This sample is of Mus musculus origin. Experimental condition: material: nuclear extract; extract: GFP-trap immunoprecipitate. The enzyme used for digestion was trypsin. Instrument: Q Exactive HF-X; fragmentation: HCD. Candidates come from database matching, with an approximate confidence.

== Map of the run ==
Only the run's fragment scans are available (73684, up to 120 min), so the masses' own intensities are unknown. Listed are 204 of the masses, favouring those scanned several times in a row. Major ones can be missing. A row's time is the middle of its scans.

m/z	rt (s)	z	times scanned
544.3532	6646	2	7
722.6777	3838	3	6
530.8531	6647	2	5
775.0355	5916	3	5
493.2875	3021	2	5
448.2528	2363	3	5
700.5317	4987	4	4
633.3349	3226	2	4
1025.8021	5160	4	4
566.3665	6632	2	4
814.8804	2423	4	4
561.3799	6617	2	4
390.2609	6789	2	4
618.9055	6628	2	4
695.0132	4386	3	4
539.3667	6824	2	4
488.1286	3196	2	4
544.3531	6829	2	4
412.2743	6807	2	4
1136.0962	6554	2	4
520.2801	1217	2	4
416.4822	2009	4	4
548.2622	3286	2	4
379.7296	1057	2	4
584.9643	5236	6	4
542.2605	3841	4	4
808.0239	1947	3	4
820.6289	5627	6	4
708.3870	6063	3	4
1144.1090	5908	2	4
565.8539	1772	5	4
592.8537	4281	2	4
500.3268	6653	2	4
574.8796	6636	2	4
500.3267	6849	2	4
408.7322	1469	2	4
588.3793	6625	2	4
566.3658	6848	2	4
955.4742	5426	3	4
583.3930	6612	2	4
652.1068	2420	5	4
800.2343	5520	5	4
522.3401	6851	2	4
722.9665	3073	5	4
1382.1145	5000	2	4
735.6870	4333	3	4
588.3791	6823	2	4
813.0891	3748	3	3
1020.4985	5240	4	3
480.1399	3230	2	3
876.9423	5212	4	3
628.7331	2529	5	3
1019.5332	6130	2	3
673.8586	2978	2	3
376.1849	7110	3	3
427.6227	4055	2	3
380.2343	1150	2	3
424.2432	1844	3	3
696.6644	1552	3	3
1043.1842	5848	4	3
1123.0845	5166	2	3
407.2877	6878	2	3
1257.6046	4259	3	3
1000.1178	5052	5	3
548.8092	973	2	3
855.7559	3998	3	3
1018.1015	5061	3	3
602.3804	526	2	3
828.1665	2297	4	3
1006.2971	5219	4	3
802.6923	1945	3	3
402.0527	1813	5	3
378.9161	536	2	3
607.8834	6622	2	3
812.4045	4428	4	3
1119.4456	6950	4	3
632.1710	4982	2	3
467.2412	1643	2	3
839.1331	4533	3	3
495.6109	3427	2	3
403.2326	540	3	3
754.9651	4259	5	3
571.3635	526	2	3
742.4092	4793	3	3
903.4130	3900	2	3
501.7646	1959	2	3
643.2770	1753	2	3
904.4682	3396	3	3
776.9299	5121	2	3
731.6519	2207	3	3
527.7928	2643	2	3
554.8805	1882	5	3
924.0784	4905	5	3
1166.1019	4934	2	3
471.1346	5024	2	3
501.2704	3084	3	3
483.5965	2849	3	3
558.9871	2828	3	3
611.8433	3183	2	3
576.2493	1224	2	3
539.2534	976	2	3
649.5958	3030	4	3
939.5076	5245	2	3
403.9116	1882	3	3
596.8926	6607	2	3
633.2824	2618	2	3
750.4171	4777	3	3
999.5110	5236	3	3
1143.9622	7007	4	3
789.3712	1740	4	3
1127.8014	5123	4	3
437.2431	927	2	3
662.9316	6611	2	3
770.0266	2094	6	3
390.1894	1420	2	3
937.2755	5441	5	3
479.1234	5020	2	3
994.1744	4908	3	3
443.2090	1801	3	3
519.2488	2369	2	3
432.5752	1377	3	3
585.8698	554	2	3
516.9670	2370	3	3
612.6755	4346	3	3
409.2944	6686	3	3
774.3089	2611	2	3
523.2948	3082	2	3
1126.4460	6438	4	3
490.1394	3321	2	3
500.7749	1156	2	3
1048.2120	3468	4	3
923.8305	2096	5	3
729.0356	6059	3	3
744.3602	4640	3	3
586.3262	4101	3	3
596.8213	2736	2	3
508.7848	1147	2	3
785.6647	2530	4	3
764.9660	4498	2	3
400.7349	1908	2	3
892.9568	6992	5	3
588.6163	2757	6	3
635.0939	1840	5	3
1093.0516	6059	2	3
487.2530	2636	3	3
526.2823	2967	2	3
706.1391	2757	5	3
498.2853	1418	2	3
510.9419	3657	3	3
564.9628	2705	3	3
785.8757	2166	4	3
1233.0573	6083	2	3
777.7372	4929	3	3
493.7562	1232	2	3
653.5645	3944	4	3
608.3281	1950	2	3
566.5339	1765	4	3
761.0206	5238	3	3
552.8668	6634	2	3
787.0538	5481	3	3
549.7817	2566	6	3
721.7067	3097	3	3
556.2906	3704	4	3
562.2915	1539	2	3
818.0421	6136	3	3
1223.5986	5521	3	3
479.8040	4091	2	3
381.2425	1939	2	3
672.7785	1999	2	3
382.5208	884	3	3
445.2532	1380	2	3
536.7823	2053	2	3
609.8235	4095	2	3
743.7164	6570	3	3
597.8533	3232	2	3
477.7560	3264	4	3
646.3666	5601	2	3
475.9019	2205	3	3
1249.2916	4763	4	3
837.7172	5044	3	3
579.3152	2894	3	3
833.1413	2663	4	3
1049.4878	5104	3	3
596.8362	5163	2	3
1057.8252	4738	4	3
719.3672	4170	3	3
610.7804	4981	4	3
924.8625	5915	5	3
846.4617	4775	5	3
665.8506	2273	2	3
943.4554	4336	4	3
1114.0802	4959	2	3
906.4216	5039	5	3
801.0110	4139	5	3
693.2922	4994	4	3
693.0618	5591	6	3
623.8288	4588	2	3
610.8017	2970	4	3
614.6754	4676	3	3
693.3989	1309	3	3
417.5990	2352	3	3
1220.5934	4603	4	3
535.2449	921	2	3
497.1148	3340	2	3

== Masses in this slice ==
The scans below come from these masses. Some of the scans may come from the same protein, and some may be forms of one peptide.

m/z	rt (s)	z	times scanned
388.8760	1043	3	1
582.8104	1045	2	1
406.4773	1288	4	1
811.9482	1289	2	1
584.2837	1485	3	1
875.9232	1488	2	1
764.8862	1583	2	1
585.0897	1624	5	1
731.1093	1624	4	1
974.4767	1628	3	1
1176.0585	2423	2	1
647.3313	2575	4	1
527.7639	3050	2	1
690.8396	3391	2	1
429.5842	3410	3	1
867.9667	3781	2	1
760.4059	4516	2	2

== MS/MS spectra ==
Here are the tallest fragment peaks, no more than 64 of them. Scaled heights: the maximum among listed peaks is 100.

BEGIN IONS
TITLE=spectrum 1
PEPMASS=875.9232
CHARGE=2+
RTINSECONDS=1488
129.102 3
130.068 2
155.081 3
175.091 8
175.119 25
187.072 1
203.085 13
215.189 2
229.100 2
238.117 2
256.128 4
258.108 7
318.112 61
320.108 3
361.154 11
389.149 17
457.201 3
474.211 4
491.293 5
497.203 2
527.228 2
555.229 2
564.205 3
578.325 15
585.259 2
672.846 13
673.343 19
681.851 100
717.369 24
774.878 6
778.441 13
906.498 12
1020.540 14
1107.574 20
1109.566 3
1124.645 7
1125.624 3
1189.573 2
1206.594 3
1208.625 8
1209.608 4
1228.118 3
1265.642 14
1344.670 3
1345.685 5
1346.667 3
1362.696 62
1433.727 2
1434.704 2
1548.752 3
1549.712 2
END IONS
Suggested sequence: MADAPGTSNGATVSSTKR (confident, 99%)
Source protein: Zinc finger protein 592 (Znf592, Q8BHZ4)
Peak assignments:
175.12,y_1 +R
491.29,y_4 +STK
578.33,y_5 +S
778.44,y_7 +TV
906.50,y_9 +GA
1020.54,y_10 +N
1107.57,y_11 +S
1208.63,y_12 +T
1265.64,y_13 +G
1362.70,y_14 +P
681.85,y_14²⁺
1433.73,y_15 +A
717.37,y_15²⁺
1548.75,y_16 +D
774.88,y_16²⁺
203.09,b_2 +MA
318.11,b_3 +D
389.15,b_4 +A
672.85,y_14-H2O²⁺
673.34,y_14-NH3²⁺
175.09,a_2
361.15,a_4
155.08,int. PG
187.07,int. AD
238.12,int. PGT-H2O
256.13,int. PGT
258.11,int. ADA
457.20,int. PGTSN

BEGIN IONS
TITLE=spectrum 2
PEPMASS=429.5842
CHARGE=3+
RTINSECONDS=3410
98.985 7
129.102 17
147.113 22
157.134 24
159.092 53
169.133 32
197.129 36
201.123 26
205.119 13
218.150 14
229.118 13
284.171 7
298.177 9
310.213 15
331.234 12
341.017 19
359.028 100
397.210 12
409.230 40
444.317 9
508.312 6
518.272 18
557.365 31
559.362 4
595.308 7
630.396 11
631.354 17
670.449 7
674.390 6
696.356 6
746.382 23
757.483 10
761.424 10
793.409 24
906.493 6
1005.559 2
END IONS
Suggested sequence: LAPVLPTWPHR (confident, 99%)
Source protein: 28S rRNA (cytosine-C(5))-methyltransferase (Nsun5, Q8K4F6)
Peak assignments:
409.23,y_3 +PHR
205.12,y_3²⁺
595.31,y_4 +W
696.36,y_5 +T
793.41,y_6 +P
397.21,y_6²⁺
906.49,y_7 +L
1005.56,y_8 +V
157.13,a_2
310.21,int. PVL
508.31,int. PVLPT
159.09,W immonium

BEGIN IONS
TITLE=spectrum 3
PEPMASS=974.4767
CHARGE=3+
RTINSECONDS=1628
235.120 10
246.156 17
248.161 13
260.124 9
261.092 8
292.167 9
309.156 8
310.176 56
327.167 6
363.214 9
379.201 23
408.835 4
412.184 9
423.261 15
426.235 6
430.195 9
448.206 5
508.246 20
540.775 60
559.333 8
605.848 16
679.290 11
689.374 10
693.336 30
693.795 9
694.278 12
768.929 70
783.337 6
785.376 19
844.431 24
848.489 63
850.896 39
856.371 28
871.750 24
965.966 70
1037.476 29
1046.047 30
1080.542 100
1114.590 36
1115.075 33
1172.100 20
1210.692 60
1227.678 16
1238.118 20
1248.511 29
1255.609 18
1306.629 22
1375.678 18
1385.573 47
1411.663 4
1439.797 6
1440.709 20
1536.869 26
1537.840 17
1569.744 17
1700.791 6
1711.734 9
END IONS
Suggested sequence: TASSTMDHSTTQHPTQPHKPSQLIYK (fairly confident, 90%)
Source protein: Zinc finger protein 592 (Znf592, Q8BHZ4)
Peak assignments:
310.18,y_2 +YK
423.26,y_3 +I
848.49,y_7
1210.69,y_10 +PHK
605.85,y_10²⁺
1439.80,y_12 +TQ
1536.87,y_13 +P
768.93,y_13²⁺
1046.05,y_18²⁺
1114.59,y_19²⁺ +H
1172.10,y_20²⁺ +D
260.12,b_3 +TAS
448.21,b_5 +ST
694.28,b_7 +MD
1248.51,b_12
1385.57,b_13 +H
1711.73,b_16 +PTQ
856.37,b_16²⁺
1037.48,b_19²⁺ +PHK
1306.63,b_24²⁺
292.17,y_2-H2O
430.20,b_5-H2O
783.34,b_15-H2O²⁺
235.12,int. HP
309.16,int. PTQ-H2O
327.17,int. PTQ
363.21,int. PHK
426.24,int. PSQL
689.37,int. PTQPHK

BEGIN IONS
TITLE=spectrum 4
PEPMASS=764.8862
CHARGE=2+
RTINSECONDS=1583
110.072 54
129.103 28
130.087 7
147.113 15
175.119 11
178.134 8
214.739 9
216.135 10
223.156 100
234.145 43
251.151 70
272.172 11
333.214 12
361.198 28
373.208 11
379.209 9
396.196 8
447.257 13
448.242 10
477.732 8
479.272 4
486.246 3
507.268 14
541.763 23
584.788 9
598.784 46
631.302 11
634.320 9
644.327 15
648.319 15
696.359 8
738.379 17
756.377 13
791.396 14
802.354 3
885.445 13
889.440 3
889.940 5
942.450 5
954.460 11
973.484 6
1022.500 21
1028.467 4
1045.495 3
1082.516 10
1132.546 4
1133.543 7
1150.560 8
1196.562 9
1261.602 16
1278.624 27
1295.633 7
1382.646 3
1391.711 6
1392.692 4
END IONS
Suggested sequence: HIQQHFYQNVSK (confident, 99%)
Source protein: Zinc finger protein 592 (Znf592, Q8BHZ4)
Peak assignments:
147.11,y_1 +K
234.15,y_2 +S
333.21,y_3 +V
447.26,y_4 +N
738.38,y_6 +YQ
885.45,y_7 +F
1022.50,y_8 +H
1150.56,y_9 +Q
1278.62,y_10 +Q
1391.71,y_11 +I
696.36,y_11²⁺
251.15,b_2 +HI
379.21,b_3 +Q
507.27,b_4 +Q
644.33,b_5 +H
791.40,b_6 +F
954.46,b_7 +Y
477.73,b_7²⁺
1082.52,b_8 +Q
541.76,b_8²⁺
1196.56,b_9 +N
598.78,b_9²⁺
1295.63,b_10 +V
648.32,b_10²⁺
129.10,y_1-H2O
130.09,y_1-NH3
216.14,y_2-H2O
1132.55,y_9-H2O
1133.54,y_9-NH3
1261.60,y_10-NH3
631.30,y_10-NH3²⁺
361.20,b_3-H2O
223.16,a_2
479.27,a_4
756.38,precursor-NH3²⁺
110.07,H immonium

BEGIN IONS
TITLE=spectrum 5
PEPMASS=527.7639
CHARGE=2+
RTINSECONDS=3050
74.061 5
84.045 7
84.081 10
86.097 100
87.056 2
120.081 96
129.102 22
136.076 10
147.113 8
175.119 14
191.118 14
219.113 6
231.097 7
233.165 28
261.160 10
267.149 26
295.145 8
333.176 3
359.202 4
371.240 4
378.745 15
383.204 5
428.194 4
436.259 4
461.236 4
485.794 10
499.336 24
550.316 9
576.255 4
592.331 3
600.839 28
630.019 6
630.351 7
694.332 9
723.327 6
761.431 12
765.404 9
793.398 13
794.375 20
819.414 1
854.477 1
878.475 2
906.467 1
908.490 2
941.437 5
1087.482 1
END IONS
Suggested sequence: IFAFDQDAK (confident, 99%)
Source protein: 28S rRNA (cytosine-C(5))-methyltransferase (Nsun5, Q8K4F6)
Peak assignments:
147.11,y_1 +K
333.18,y_3 +DA
461.24,y_4 +Q
576.26,y_5 +D
723.33,y_6 +F
794.38,y_7 +A
941.44,y_8 +F
261.16,b_2 +IF
129.10,y_1-H2O
233.17,a_2
191.12,int. FA-CO
219.11,int. FA
84.05,Q-NH3 immonium
84.08,K-NH3 immonium
86.10,L/I immonium
120.08,F immonium

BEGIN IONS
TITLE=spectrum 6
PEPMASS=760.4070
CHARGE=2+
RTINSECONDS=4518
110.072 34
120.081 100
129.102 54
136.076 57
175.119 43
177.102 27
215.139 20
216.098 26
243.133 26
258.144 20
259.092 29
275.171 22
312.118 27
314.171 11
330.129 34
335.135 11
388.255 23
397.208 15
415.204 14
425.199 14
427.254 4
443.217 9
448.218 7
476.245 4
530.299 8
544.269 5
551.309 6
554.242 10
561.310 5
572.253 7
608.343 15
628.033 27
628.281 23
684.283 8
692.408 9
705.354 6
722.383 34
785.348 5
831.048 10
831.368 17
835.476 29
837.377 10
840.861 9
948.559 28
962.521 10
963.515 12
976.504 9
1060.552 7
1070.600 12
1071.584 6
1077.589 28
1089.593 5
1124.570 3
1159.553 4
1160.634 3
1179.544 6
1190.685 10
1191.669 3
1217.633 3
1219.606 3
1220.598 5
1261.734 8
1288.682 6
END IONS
Suggested sequence: EEALELINGYIQK (confident, 99%)
Source protein: Peptidyl-prolyl cis-trans isomerase NIMA-interacting 1 (Pin1, Q9QUR7)
Peak assignments:
275.17,y_2 +QK
388.26,y_3 +I
551.31,y_4 +Y
608.34,y_5 +G
722.38,y_6 +N
835.48,y_7 +I
948.56,y_8 +L
1077.59,y_9 +E
1190.69,y_10 +L
1261.73,y_11 +A
259.09,b_2 +EE
330.13,b_3 +A
443.22,b_4 +L
572.25,b_5 +E
129.10,y_1-H2O
258.14,y_2-NH3
705.35,y_6-NH3
1060.55,y_9-NH3
530.30,y_9-H2O²⁺
312.12,b_3-H2O
425.20,b_4-H2O
554.24,b_5-H2O
215.14,int. LE-CO
243.13,int. LE
314.17,int. EAL
335.14,int. NGY
427.25,int. ALEL
448.22,int. INGY
136.08,Y immonium

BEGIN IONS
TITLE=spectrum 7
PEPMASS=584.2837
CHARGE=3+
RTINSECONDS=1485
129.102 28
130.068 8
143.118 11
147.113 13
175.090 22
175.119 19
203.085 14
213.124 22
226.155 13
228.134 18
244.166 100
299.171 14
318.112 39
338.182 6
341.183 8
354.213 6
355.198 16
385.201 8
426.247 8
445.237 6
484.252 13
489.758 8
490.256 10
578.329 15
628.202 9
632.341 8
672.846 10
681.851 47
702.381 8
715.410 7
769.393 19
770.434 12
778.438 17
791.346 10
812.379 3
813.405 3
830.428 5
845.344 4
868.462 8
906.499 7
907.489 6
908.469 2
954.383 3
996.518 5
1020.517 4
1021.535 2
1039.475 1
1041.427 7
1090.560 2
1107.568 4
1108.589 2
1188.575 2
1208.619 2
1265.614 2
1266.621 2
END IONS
The same neutral mass as scan 1, in a different charge state and at about the same time. Shared peaks include scan 1's b_3, y_1, y_5, y_7, y_9, y_11, y_12 and y_14²⁺.
Suggested sequence: MADAPGTSNGATVSSTKR (confident, 99%)
Source protein: Zinc finger protein 592 (Znf592, Q8BHZ4)
Peak assignments:
175.12,y_1 +R
578.33,y_5
778.44,y_7 +TV
906.50,y_9 +GA
1107.57,y_11 +SN
1208.62,y_12 +T
681.85,y_14²⁺ +PG
203.09,b_2 +MA
318.11,b_3 +D
845.34,b_9
445.24,y_9-NH3²⁺
672.85,y_14-H2O²⁺
175.09,a_2
Looks chimeric with: AVQVHQDTLR/2 at m/z 583.82, with b_3 299.17, y_6 769.39, y_7 868.46, y_8 996.52

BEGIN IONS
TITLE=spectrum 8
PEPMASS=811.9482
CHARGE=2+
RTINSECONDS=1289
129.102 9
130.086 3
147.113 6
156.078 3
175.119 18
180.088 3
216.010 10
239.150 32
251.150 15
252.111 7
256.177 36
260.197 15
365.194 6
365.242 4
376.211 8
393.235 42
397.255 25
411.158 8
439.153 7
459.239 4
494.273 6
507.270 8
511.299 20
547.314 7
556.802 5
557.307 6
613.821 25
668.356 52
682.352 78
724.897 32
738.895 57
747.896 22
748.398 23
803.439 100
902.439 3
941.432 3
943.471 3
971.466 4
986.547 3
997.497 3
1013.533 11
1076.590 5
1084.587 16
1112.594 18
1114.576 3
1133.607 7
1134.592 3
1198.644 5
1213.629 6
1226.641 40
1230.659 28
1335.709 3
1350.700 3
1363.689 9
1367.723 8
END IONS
Suggested sequence: VRHPGGPSPQVNHLK (confident, 99%)
Source protein: Zinc finger protein 592 (Znf592, Q8BHZ4)
Peak assignments:
147.11,y_1 +K
260.20,y_2 +L
397.26,y_3 +H
511.30,y_4 +N
1076.59,y_10
1133.61,y_11 +G
1230.66,y_12 +P
1367.72,y_13 +H
256.18,b_2 +VR
393.24,b_3 +H
547.31,b_5 +PG
1013.53,b_10
507.27,b_10²⁺
1112.59,b_11 +V
556.80,b_11²⁺
1226.64,b_12 +N
613.82,b_12²⁺
1363.69,b_13 +H
682.35,b_13²⁺
738.90,b_14²⁺ +L
129.10,y_1-H2O
130.09,y_1-NH3
494.27,y_4-NH3
1213.63,y_12-NH3
1350.70,y_13-NH3
239.15,b_2-NH3
376.21,b_3-NH3
365.24,a_3
1198.64,a_12
1335.71,a_13
803.44,precursor-NH3²⁺
251.15,int. HL
252.11,int. NH
365.19,int. NHL
557.31,b_11²⁺ 13C

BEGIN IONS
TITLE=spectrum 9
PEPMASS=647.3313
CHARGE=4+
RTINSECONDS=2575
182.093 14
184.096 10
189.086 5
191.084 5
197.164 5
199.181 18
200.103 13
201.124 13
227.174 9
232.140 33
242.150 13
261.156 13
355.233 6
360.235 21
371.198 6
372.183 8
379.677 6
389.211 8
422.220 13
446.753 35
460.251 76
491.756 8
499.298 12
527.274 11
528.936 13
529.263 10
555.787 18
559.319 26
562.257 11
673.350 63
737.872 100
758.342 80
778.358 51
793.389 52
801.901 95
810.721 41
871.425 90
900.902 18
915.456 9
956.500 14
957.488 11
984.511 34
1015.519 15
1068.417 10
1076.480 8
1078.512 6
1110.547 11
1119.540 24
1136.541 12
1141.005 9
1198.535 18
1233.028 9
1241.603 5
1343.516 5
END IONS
Suggested sequence: GVSRNEDLLQESSRPGQAYQVPR (fairly confident, 90%)
Source protein: 28S rRNA (cytosine-C(5))-methyltransferase (Nsun5, Q8K4F6)
Peak assignments:
499.30,y_4
673.35,y_12²⁺
737.87,y_13²⁺ +E
801.90,y_14²⁺ +Q
758.34,b_7
379.68,b_7²⁺
871.43,b_8 +L
984.51,b_9 +L
1241.60,b_11 +QE
793.39,y_14-NH3²⁺
199.18,int. LL-CO
200.10,int. QA
227.17,int. LL
242.15,int. LQ
355.23,int. LLQ

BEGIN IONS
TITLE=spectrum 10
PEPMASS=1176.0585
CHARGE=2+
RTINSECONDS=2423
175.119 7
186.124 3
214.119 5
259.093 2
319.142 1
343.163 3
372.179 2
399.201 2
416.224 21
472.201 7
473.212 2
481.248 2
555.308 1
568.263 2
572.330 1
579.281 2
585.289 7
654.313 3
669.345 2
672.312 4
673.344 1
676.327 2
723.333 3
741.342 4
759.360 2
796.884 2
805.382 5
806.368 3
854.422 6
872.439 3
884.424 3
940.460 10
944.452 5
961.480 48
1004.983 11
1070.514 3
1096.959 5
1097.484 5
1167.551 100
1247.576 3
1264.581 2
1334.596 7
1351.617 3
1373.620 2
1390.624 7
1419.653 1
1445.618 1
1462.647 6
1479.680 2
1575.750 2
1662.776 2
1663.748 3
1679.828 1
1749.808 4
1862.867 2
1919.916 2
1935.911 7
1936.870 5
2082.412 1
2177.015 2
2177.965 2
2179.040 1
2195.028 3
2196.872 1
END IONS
Suggested sequence: NVEELSSLQSSTDTSSNRPGSR (confident, 99%)
Source protein: Zinc finger protein 592 (Znf592, Q8BHZ4)
Peak assignments:
175.12,y_1 +R
416.22,y_4 +PGS
572.33,y_5 +R
961.48,y_9
1264.58,y_12 +STD
1351.62,y_13 +S
1479.68,y_14 +Q
796.88,y_15²⁺ +L
940.46,y_18²⁺ +LSS
1004.98,y_19²⁺ +E
214.12,b_2 +NV
343.16,b_3 +E
472.20,b_4 +E
585.29,b_5 +L
672.31,b_6 +S
759.36,b_7 +S
872.44,b_8 +L
1390.62,b_13
1935.91,b_18
2177.02,b_21 +PGS
399.20,y_4-NH3
555.31,y_5-NH3
669.35,y_6-NH3
944.45,y_9-NH3
1247.58,y_12-NH3
1334.60,y_13-NH3
1462.65,y_14-NH3
1575.75,y_15-NH3
1662.78,y_16-NH3
1749.81,y_17-NH3
1862.87,y_18-NH3
568.26,b_5-NH3
654.31,b_6-H2O
741.34,b_7-H2O
854.42,b_8-H2O
1070.51,b_10-NH3
1373.62,b_13-NH3
186.12,a_2
1167.55,precursor-NH3²⁺
259.09,int. EE
372.18,int. EEL

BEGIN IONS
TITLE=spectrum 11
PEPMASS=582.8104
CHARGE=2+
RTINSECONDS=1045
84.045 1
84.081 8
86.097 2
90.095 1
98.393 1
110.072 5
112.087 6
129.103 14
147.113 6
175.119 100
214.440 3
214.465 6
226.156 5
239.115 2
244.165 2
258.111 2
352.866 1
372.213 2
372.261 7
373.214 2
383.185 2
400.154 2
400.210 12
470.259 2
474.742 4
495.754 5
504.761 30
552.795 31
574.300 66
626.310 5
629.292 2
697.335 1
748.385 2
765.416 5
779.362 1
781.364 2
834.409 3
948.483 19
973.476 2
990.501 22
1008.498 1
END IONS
Suggested sequence: WGRPEAHRR (fairly confident, 95%)
Source protein: Zinc finger protein 592 (Znf592, Q8BHZ4)
Peak assignments:
175.12,y_1 +R
765.42,y_6
400.21,b_3 +WGR
626.31,b_5 +PE
697.34,b_6 +A
834.41,b_7 +H
990.50,b_8 +R
495.75,b_8²⁺
748.39,y_6-NH3
383.19,b_3-NH3
973.48,b_8-NH3
372.21,a_3
574.30,precursor-NH3²⁺
84.05,E-H2O immonium
110.07,H immonium
112.09,R-NH3 immonium

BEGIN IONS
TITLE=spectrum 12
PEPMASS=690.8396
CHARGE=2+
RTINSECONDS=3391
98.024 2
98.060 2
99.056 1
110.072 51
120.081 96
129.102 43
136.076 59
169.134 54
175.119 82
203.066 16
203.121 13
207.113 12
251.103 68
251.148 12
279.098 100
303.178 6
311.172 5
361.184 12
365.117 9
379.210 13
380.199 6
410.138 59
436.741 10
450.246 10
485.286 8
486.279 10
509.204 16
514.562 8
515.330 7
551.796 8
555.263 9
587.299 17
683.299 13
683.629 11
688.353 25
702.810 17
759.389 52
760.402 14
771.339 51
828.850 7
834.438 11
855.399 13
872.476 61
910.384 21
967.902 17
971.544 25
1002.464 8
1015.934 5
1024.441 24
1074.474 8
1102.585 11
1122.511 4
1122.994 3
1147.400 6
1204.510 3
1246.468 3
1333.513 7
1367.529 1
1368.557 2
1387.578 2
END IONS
Suggested sequence: DYMVLATHFQR (confident, 99%)
Source protein: Zinc finger protein 592 (Znf592, Q8BHZ4)
Peak assignments:
175.12,y_1 +R
303.18,y_2 +Q
450.25,y_3 +F
688.35,y_5 +TH
759.39,y_6 +A
380.20,y_6²⁺
872.48,y_7 +L
436.74,y_7²⁺
971.54,y_8 +V
486.28,y_8²⁺
1102.59,y_9 +M
551.80,y_9²⁺
279.10,b_2 +DY
410.14,b_3 +M
509.20,b_4 +V
251.10,a_2
110.07,H immonium
120.08,F immonium
136.08,Y immonium

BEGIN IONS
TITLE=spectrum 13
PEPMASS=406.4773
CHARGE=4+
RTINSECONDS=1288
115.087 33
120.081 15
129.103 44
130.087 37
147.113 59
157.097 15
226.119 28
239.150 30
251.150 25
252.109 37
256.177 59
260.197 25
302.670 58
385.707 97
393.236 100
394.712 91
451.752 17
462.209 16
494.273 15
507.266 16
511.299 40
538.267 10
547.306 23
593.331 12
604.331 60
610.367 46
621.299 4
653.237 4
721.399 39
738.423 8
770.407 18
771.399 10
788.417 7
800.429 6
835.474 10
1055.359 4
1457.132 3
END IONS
The same neutral mass as scan 8, in a different charge state and at about the same time. Shared peaks include that scan's b_2, b_3, b_5, b_10²⁺, y_1, y_2 and y_4.
Suggested sequence: VRHPGGPSPQVNHLK (confident, 99%)
Source protein: Zinc finger protein 592 (Znf592, Q8BHZ4)
Peak assignments:
147.11,y_1 +K
260.20,y_2 +L
511.30,y_4 +NH
610.37,y_5 +V
738.42,y_6 +Q
835.47,y_7 +P
256.18,b_2 +VR
393.24,b_3 +H
547.31,b_5 +PG
604.33,b_6 +G
302.67,b_6²⁺
788.42,b_8 +PS
394.71,b_8²⁺
507.27,b_10²⁺ +PQ
129.10,y_1-H2O
130.09,y_1-NH3
494.27,y_4-NH3
721.40,y_6-NH3
239.15,b_2-NH3
770.41,b_8-H2O
385.71,b_8-H2O²⁺
226.12,int. PQ
251.15,int. HL
252.11,int. NH

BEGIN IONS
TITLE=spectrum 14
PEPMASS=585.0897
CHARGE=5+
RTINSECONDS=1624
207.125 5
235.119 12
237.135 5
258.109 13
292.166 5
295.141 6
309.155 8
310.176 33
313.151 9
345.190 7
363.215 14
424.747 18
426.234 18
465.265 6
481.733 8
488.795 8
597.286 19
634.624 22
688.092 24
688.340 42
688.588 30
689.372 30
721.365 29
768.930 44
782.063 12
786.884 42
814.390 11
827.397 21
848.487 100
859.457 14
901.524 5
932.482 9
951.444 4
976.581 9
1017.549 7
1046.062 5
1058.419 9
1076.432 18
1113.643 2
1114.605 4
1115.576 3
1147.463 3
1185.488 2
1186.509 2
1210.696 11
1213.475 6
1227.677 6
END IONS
Same neutral mass as scan 3, at another charge and at about the same time. Shared peaks include scan 3's y_2, y_7, y_10, y_13²⁺ and y_18²⁺.
Suggested sequence: TASSTMDHSTTQHPTQPHKPSQLIYK (fairly confident, 90%)
Source protein: Zinc finger protein 592 (Znf592, Q8BHZ4)
Peak assignments:
310.18,y_2 +YK
848.49,y_7
424.75,y_7²⁺
976.58,y_8 +K
488.80,y_8²⁺
1113.64,y_9 +H
1210.70,y_10 +P
768.93,y_13²⁺ +PTQ
1046.06,y_18²⁺
292.17,y_2-H2O
295.14,int. PSQ-H2O
313.15,int. PSQ
363.22,int. PHK
426.23,int. PSQL
689.37,int. PTQPHK

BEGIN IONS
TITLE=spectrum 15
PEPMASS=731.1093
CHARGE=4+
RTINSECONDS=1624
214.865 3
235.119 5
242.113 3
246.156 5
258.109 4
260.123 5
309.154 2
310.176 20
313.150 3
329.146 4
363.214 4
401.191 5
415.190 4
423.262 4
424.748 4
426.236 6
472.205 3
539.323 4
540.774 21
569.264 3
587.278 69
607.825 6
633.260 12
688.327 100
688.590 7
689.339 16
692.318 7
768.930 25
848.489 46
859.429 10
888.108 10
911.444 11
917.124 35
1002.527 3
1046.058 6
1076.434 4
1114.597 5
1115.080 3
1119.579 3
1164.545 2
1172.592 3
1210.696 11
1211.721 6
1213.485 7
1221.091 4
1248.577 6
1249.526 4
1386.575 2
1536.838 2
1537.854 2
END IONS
Same neutral mass as scan 3, in a different charge state and at about the same time. The peaks in common include scan 3's y_2, y_3, y_7, y_10, y_13, y_13²⁺, y_18²⁺ and y_19²⁺.
Suggested sequence: TASSTMDHSTTQHPTQPHKPSQLIYK (fairly confident, 90%)
Source protein: Zinc finger protein 592 (Znf592, Q8BHZ4)
Peak assignments:
310.18,y_2 +YK
423.26,y_3 +I
848.49,y_7
424.75,y_7²⁺
1210.70,y_10 +PHK
1536.84,y_13 +PTQ
768.93,y_13²⁺
1002.53,y_17²⁺
1046.06,y_18²⁺ +S
1114.60,y_19²⁺ +H
888.11,y_23³⁺
917.12,y_24³⁺ +S
260.12,b_3 +TAS
242.11,b_3-H2O
329.15,b_4-H2O
313.15,int. PSQ
363.21,int. PHK
426.24,int. PSQL
539.32,int. PSQLI
1537.85,y_13 13C

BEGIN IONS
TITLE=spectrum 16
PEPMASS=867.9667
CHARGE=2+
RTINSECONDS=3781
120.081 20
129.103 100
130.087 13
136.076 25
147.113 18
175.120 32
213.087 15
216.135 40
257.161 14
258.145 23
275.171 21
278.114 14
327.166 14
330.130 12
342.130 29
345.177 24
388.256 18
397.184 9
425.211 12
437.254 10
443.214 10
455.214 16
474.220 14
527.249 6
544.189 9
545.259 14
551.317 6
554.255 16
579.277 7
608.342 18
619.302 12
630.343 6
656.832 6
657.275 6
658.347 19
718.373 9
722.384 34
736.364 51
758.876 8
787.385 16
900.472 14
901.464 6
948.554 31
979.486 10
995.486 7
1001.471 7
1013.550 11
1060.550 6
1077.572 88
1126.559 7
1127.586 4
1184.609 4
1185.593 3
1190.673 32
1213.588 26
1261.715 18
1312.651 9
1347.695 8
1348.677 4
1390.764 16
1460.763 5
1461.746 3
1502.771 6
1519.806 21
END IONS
Relative to scan 6, the neutral mass is about 215.12 Da heavier. Shared peaks include that scan's y_2, y_3, y_4, y_5, y_6, y_8, y_10 and y_11. Moved by the same mass: scan 6's b_2 to 474.22 (b_4 here), b_3 to 545.26 (b_5 here), b_4 to 658.35 (b_6 here), b_5 to 787.39 (b_7 here).
Suggested sequence: SKEEALELINGYIQK (confident, 99%)
Source protein: Peptidyl-prolyl cis-trans isomerase NIMA-interacting 1 (Pin1, Q9QUR7)
Peak assignments:
147.11,y_1 +K
275.17,y_2 +Q
388.26,y_3 +I
551.32,y_4 +Y
608.34,y_5 +G
722.38,y_6 +N
948.55,y_8 +LI
1190.67,y_10 +LE
1261.72,y_11 +A
1390.76,y_12 +E
1519.81,y_13 +E
216.14,b_2 +SK
345.18,b_3 +E
474.22,b_4 +E
545.26,b_5 +A
658.35,b_6 +L
787.39,b_7 +E
900.47,b_8 +L
1013.55,b_9 +I
1127.59,b_10 +N
1184.61,b_11 +G
1347.70,b_12 +Y
1460.76,b_13 +I
129.10,y_1-H2O
130.09,y_1-NH3
257.16,y_2-H2O
258.15,y_2-NH3
1502.77,y_13-NH3
327.17,b_3-H2O
527.25,b_5-H2O
630.34,a_6
330.13,int. EEA
443.21,int. EEAL
136.08,Y immonium
Looks chimeric with: GYGFVSFKDPSDYVR/2 at m/z 868.92, with y_1 175.12, b_3 278.11, y_3 437.25, y_6 736.36, y_8 979.49, b_9 1001.47, y_9 1126.56, y_10 1213.59, y_11 1312.65

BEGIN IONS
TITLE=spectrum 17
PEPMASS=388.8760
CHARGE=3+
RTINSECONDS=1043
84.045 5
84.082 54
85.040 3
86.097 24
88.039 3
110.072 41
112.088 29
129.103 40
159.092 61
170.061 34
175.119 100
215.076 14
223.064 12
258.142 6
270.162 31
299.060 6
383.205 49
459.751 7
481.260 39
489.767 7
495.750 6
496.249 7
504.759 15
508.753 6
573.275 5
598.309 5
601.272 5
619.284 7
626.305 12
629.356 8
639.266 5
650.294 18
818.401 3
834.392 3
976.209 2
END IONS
The same neutral mass as scan 11, at another charge and at about the same time. Shared peaks include scan 11's b_5, b_7, b_8²⁺ and y_1.
Suggested sequence: WGRPEAHRR (confident, 98%)
Source protein: Zinc finger protein 592 (Znf592, Q8BHZ4)
Peak assignments:
175.12,y_1 +R
270.16,y_4²⁺ +AHR
383.21,y_6²⁺ +PE
489.77,y_8²⁺ +GR
626.31,b_5
834.39,b_7 +AH
495.75,b_8²⁺ +R
481.26,y_8-NH3²⁺
598.31,a_5
84.05,E-H2O immonium
110.07,H immonium
112.09,R-NH3 immonium
159.09,W immonium
496.25,b_8²⁺ 13C

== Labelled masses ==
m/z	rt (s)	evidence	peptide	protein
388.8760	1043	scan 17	WGRPEAHRR	Znf592
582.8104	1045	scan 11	WGRPEAHRR	Znf592
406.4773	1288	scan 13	VRHPGGPSPQVNHLK	Znf592
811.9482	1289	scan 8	VRHPGGPSPQVNHLK	Znf592
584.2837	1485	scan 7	MADAPGTSNGATVSSTKR	Znf592
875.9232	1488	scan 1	MADAPGTSNGATVSSTKR	Znf592
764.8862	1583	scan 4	HIQQHFYQNVSK	Znf592
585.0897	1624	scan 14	TASSTMDHSTTQHPTQPHKPSQLIYK	Znf592
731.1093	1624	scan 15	TASSTMDHSTTQHPTQPHKPSQLIYK	Znf592
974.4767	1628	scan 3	TASSTMDHSTTQHPTQPHKPSQLIYK	Znf592
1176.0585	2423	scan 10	NVEELSSLQSSTDTSSNRPGSR	Znf592
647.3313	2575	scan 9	GVSRNEDLLQESSRPGQAYQVPR	Nsun5
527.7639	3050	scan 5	IFAFDQDAK	Nsun5
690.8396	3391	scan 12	DYMVLATHFQR	Znf592
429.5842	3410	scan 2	LAPVLPTWPHR	Nsun5
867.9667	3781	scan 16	SKEEALELINGYIQK	Pin1
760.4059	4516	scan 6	EEALELINGYIQK	Pin1

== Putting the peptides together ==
- Scans 1, 3, 4, 7, 8, 10, 11, 12, 13, 14, 15 and 17: 7 peptides of Zinc finger protein 592 (Znf592, Q8BHZ4). These scans cover residues 722-732, 838-863, 875-886, 920-941, 963-971, 1082-1096 and 1102-1119 of its 1262 residues.
- Scans 2, 5 and 9: 3 peptides of 28S rRNA (cytosine-C(5))-methyltransferase (Nsun5, Q8K4F6). These scans cover residues 114-136, 254-262 and 383-393 of its 465 residues.
- Scans 6 and 16: 2 peptides of Peptidyl-prolyl cis-trans isomerase NIMA-interacting 1 (Pin1, Q9QUR7). These scans cover residues 83-97 of its 165 residues.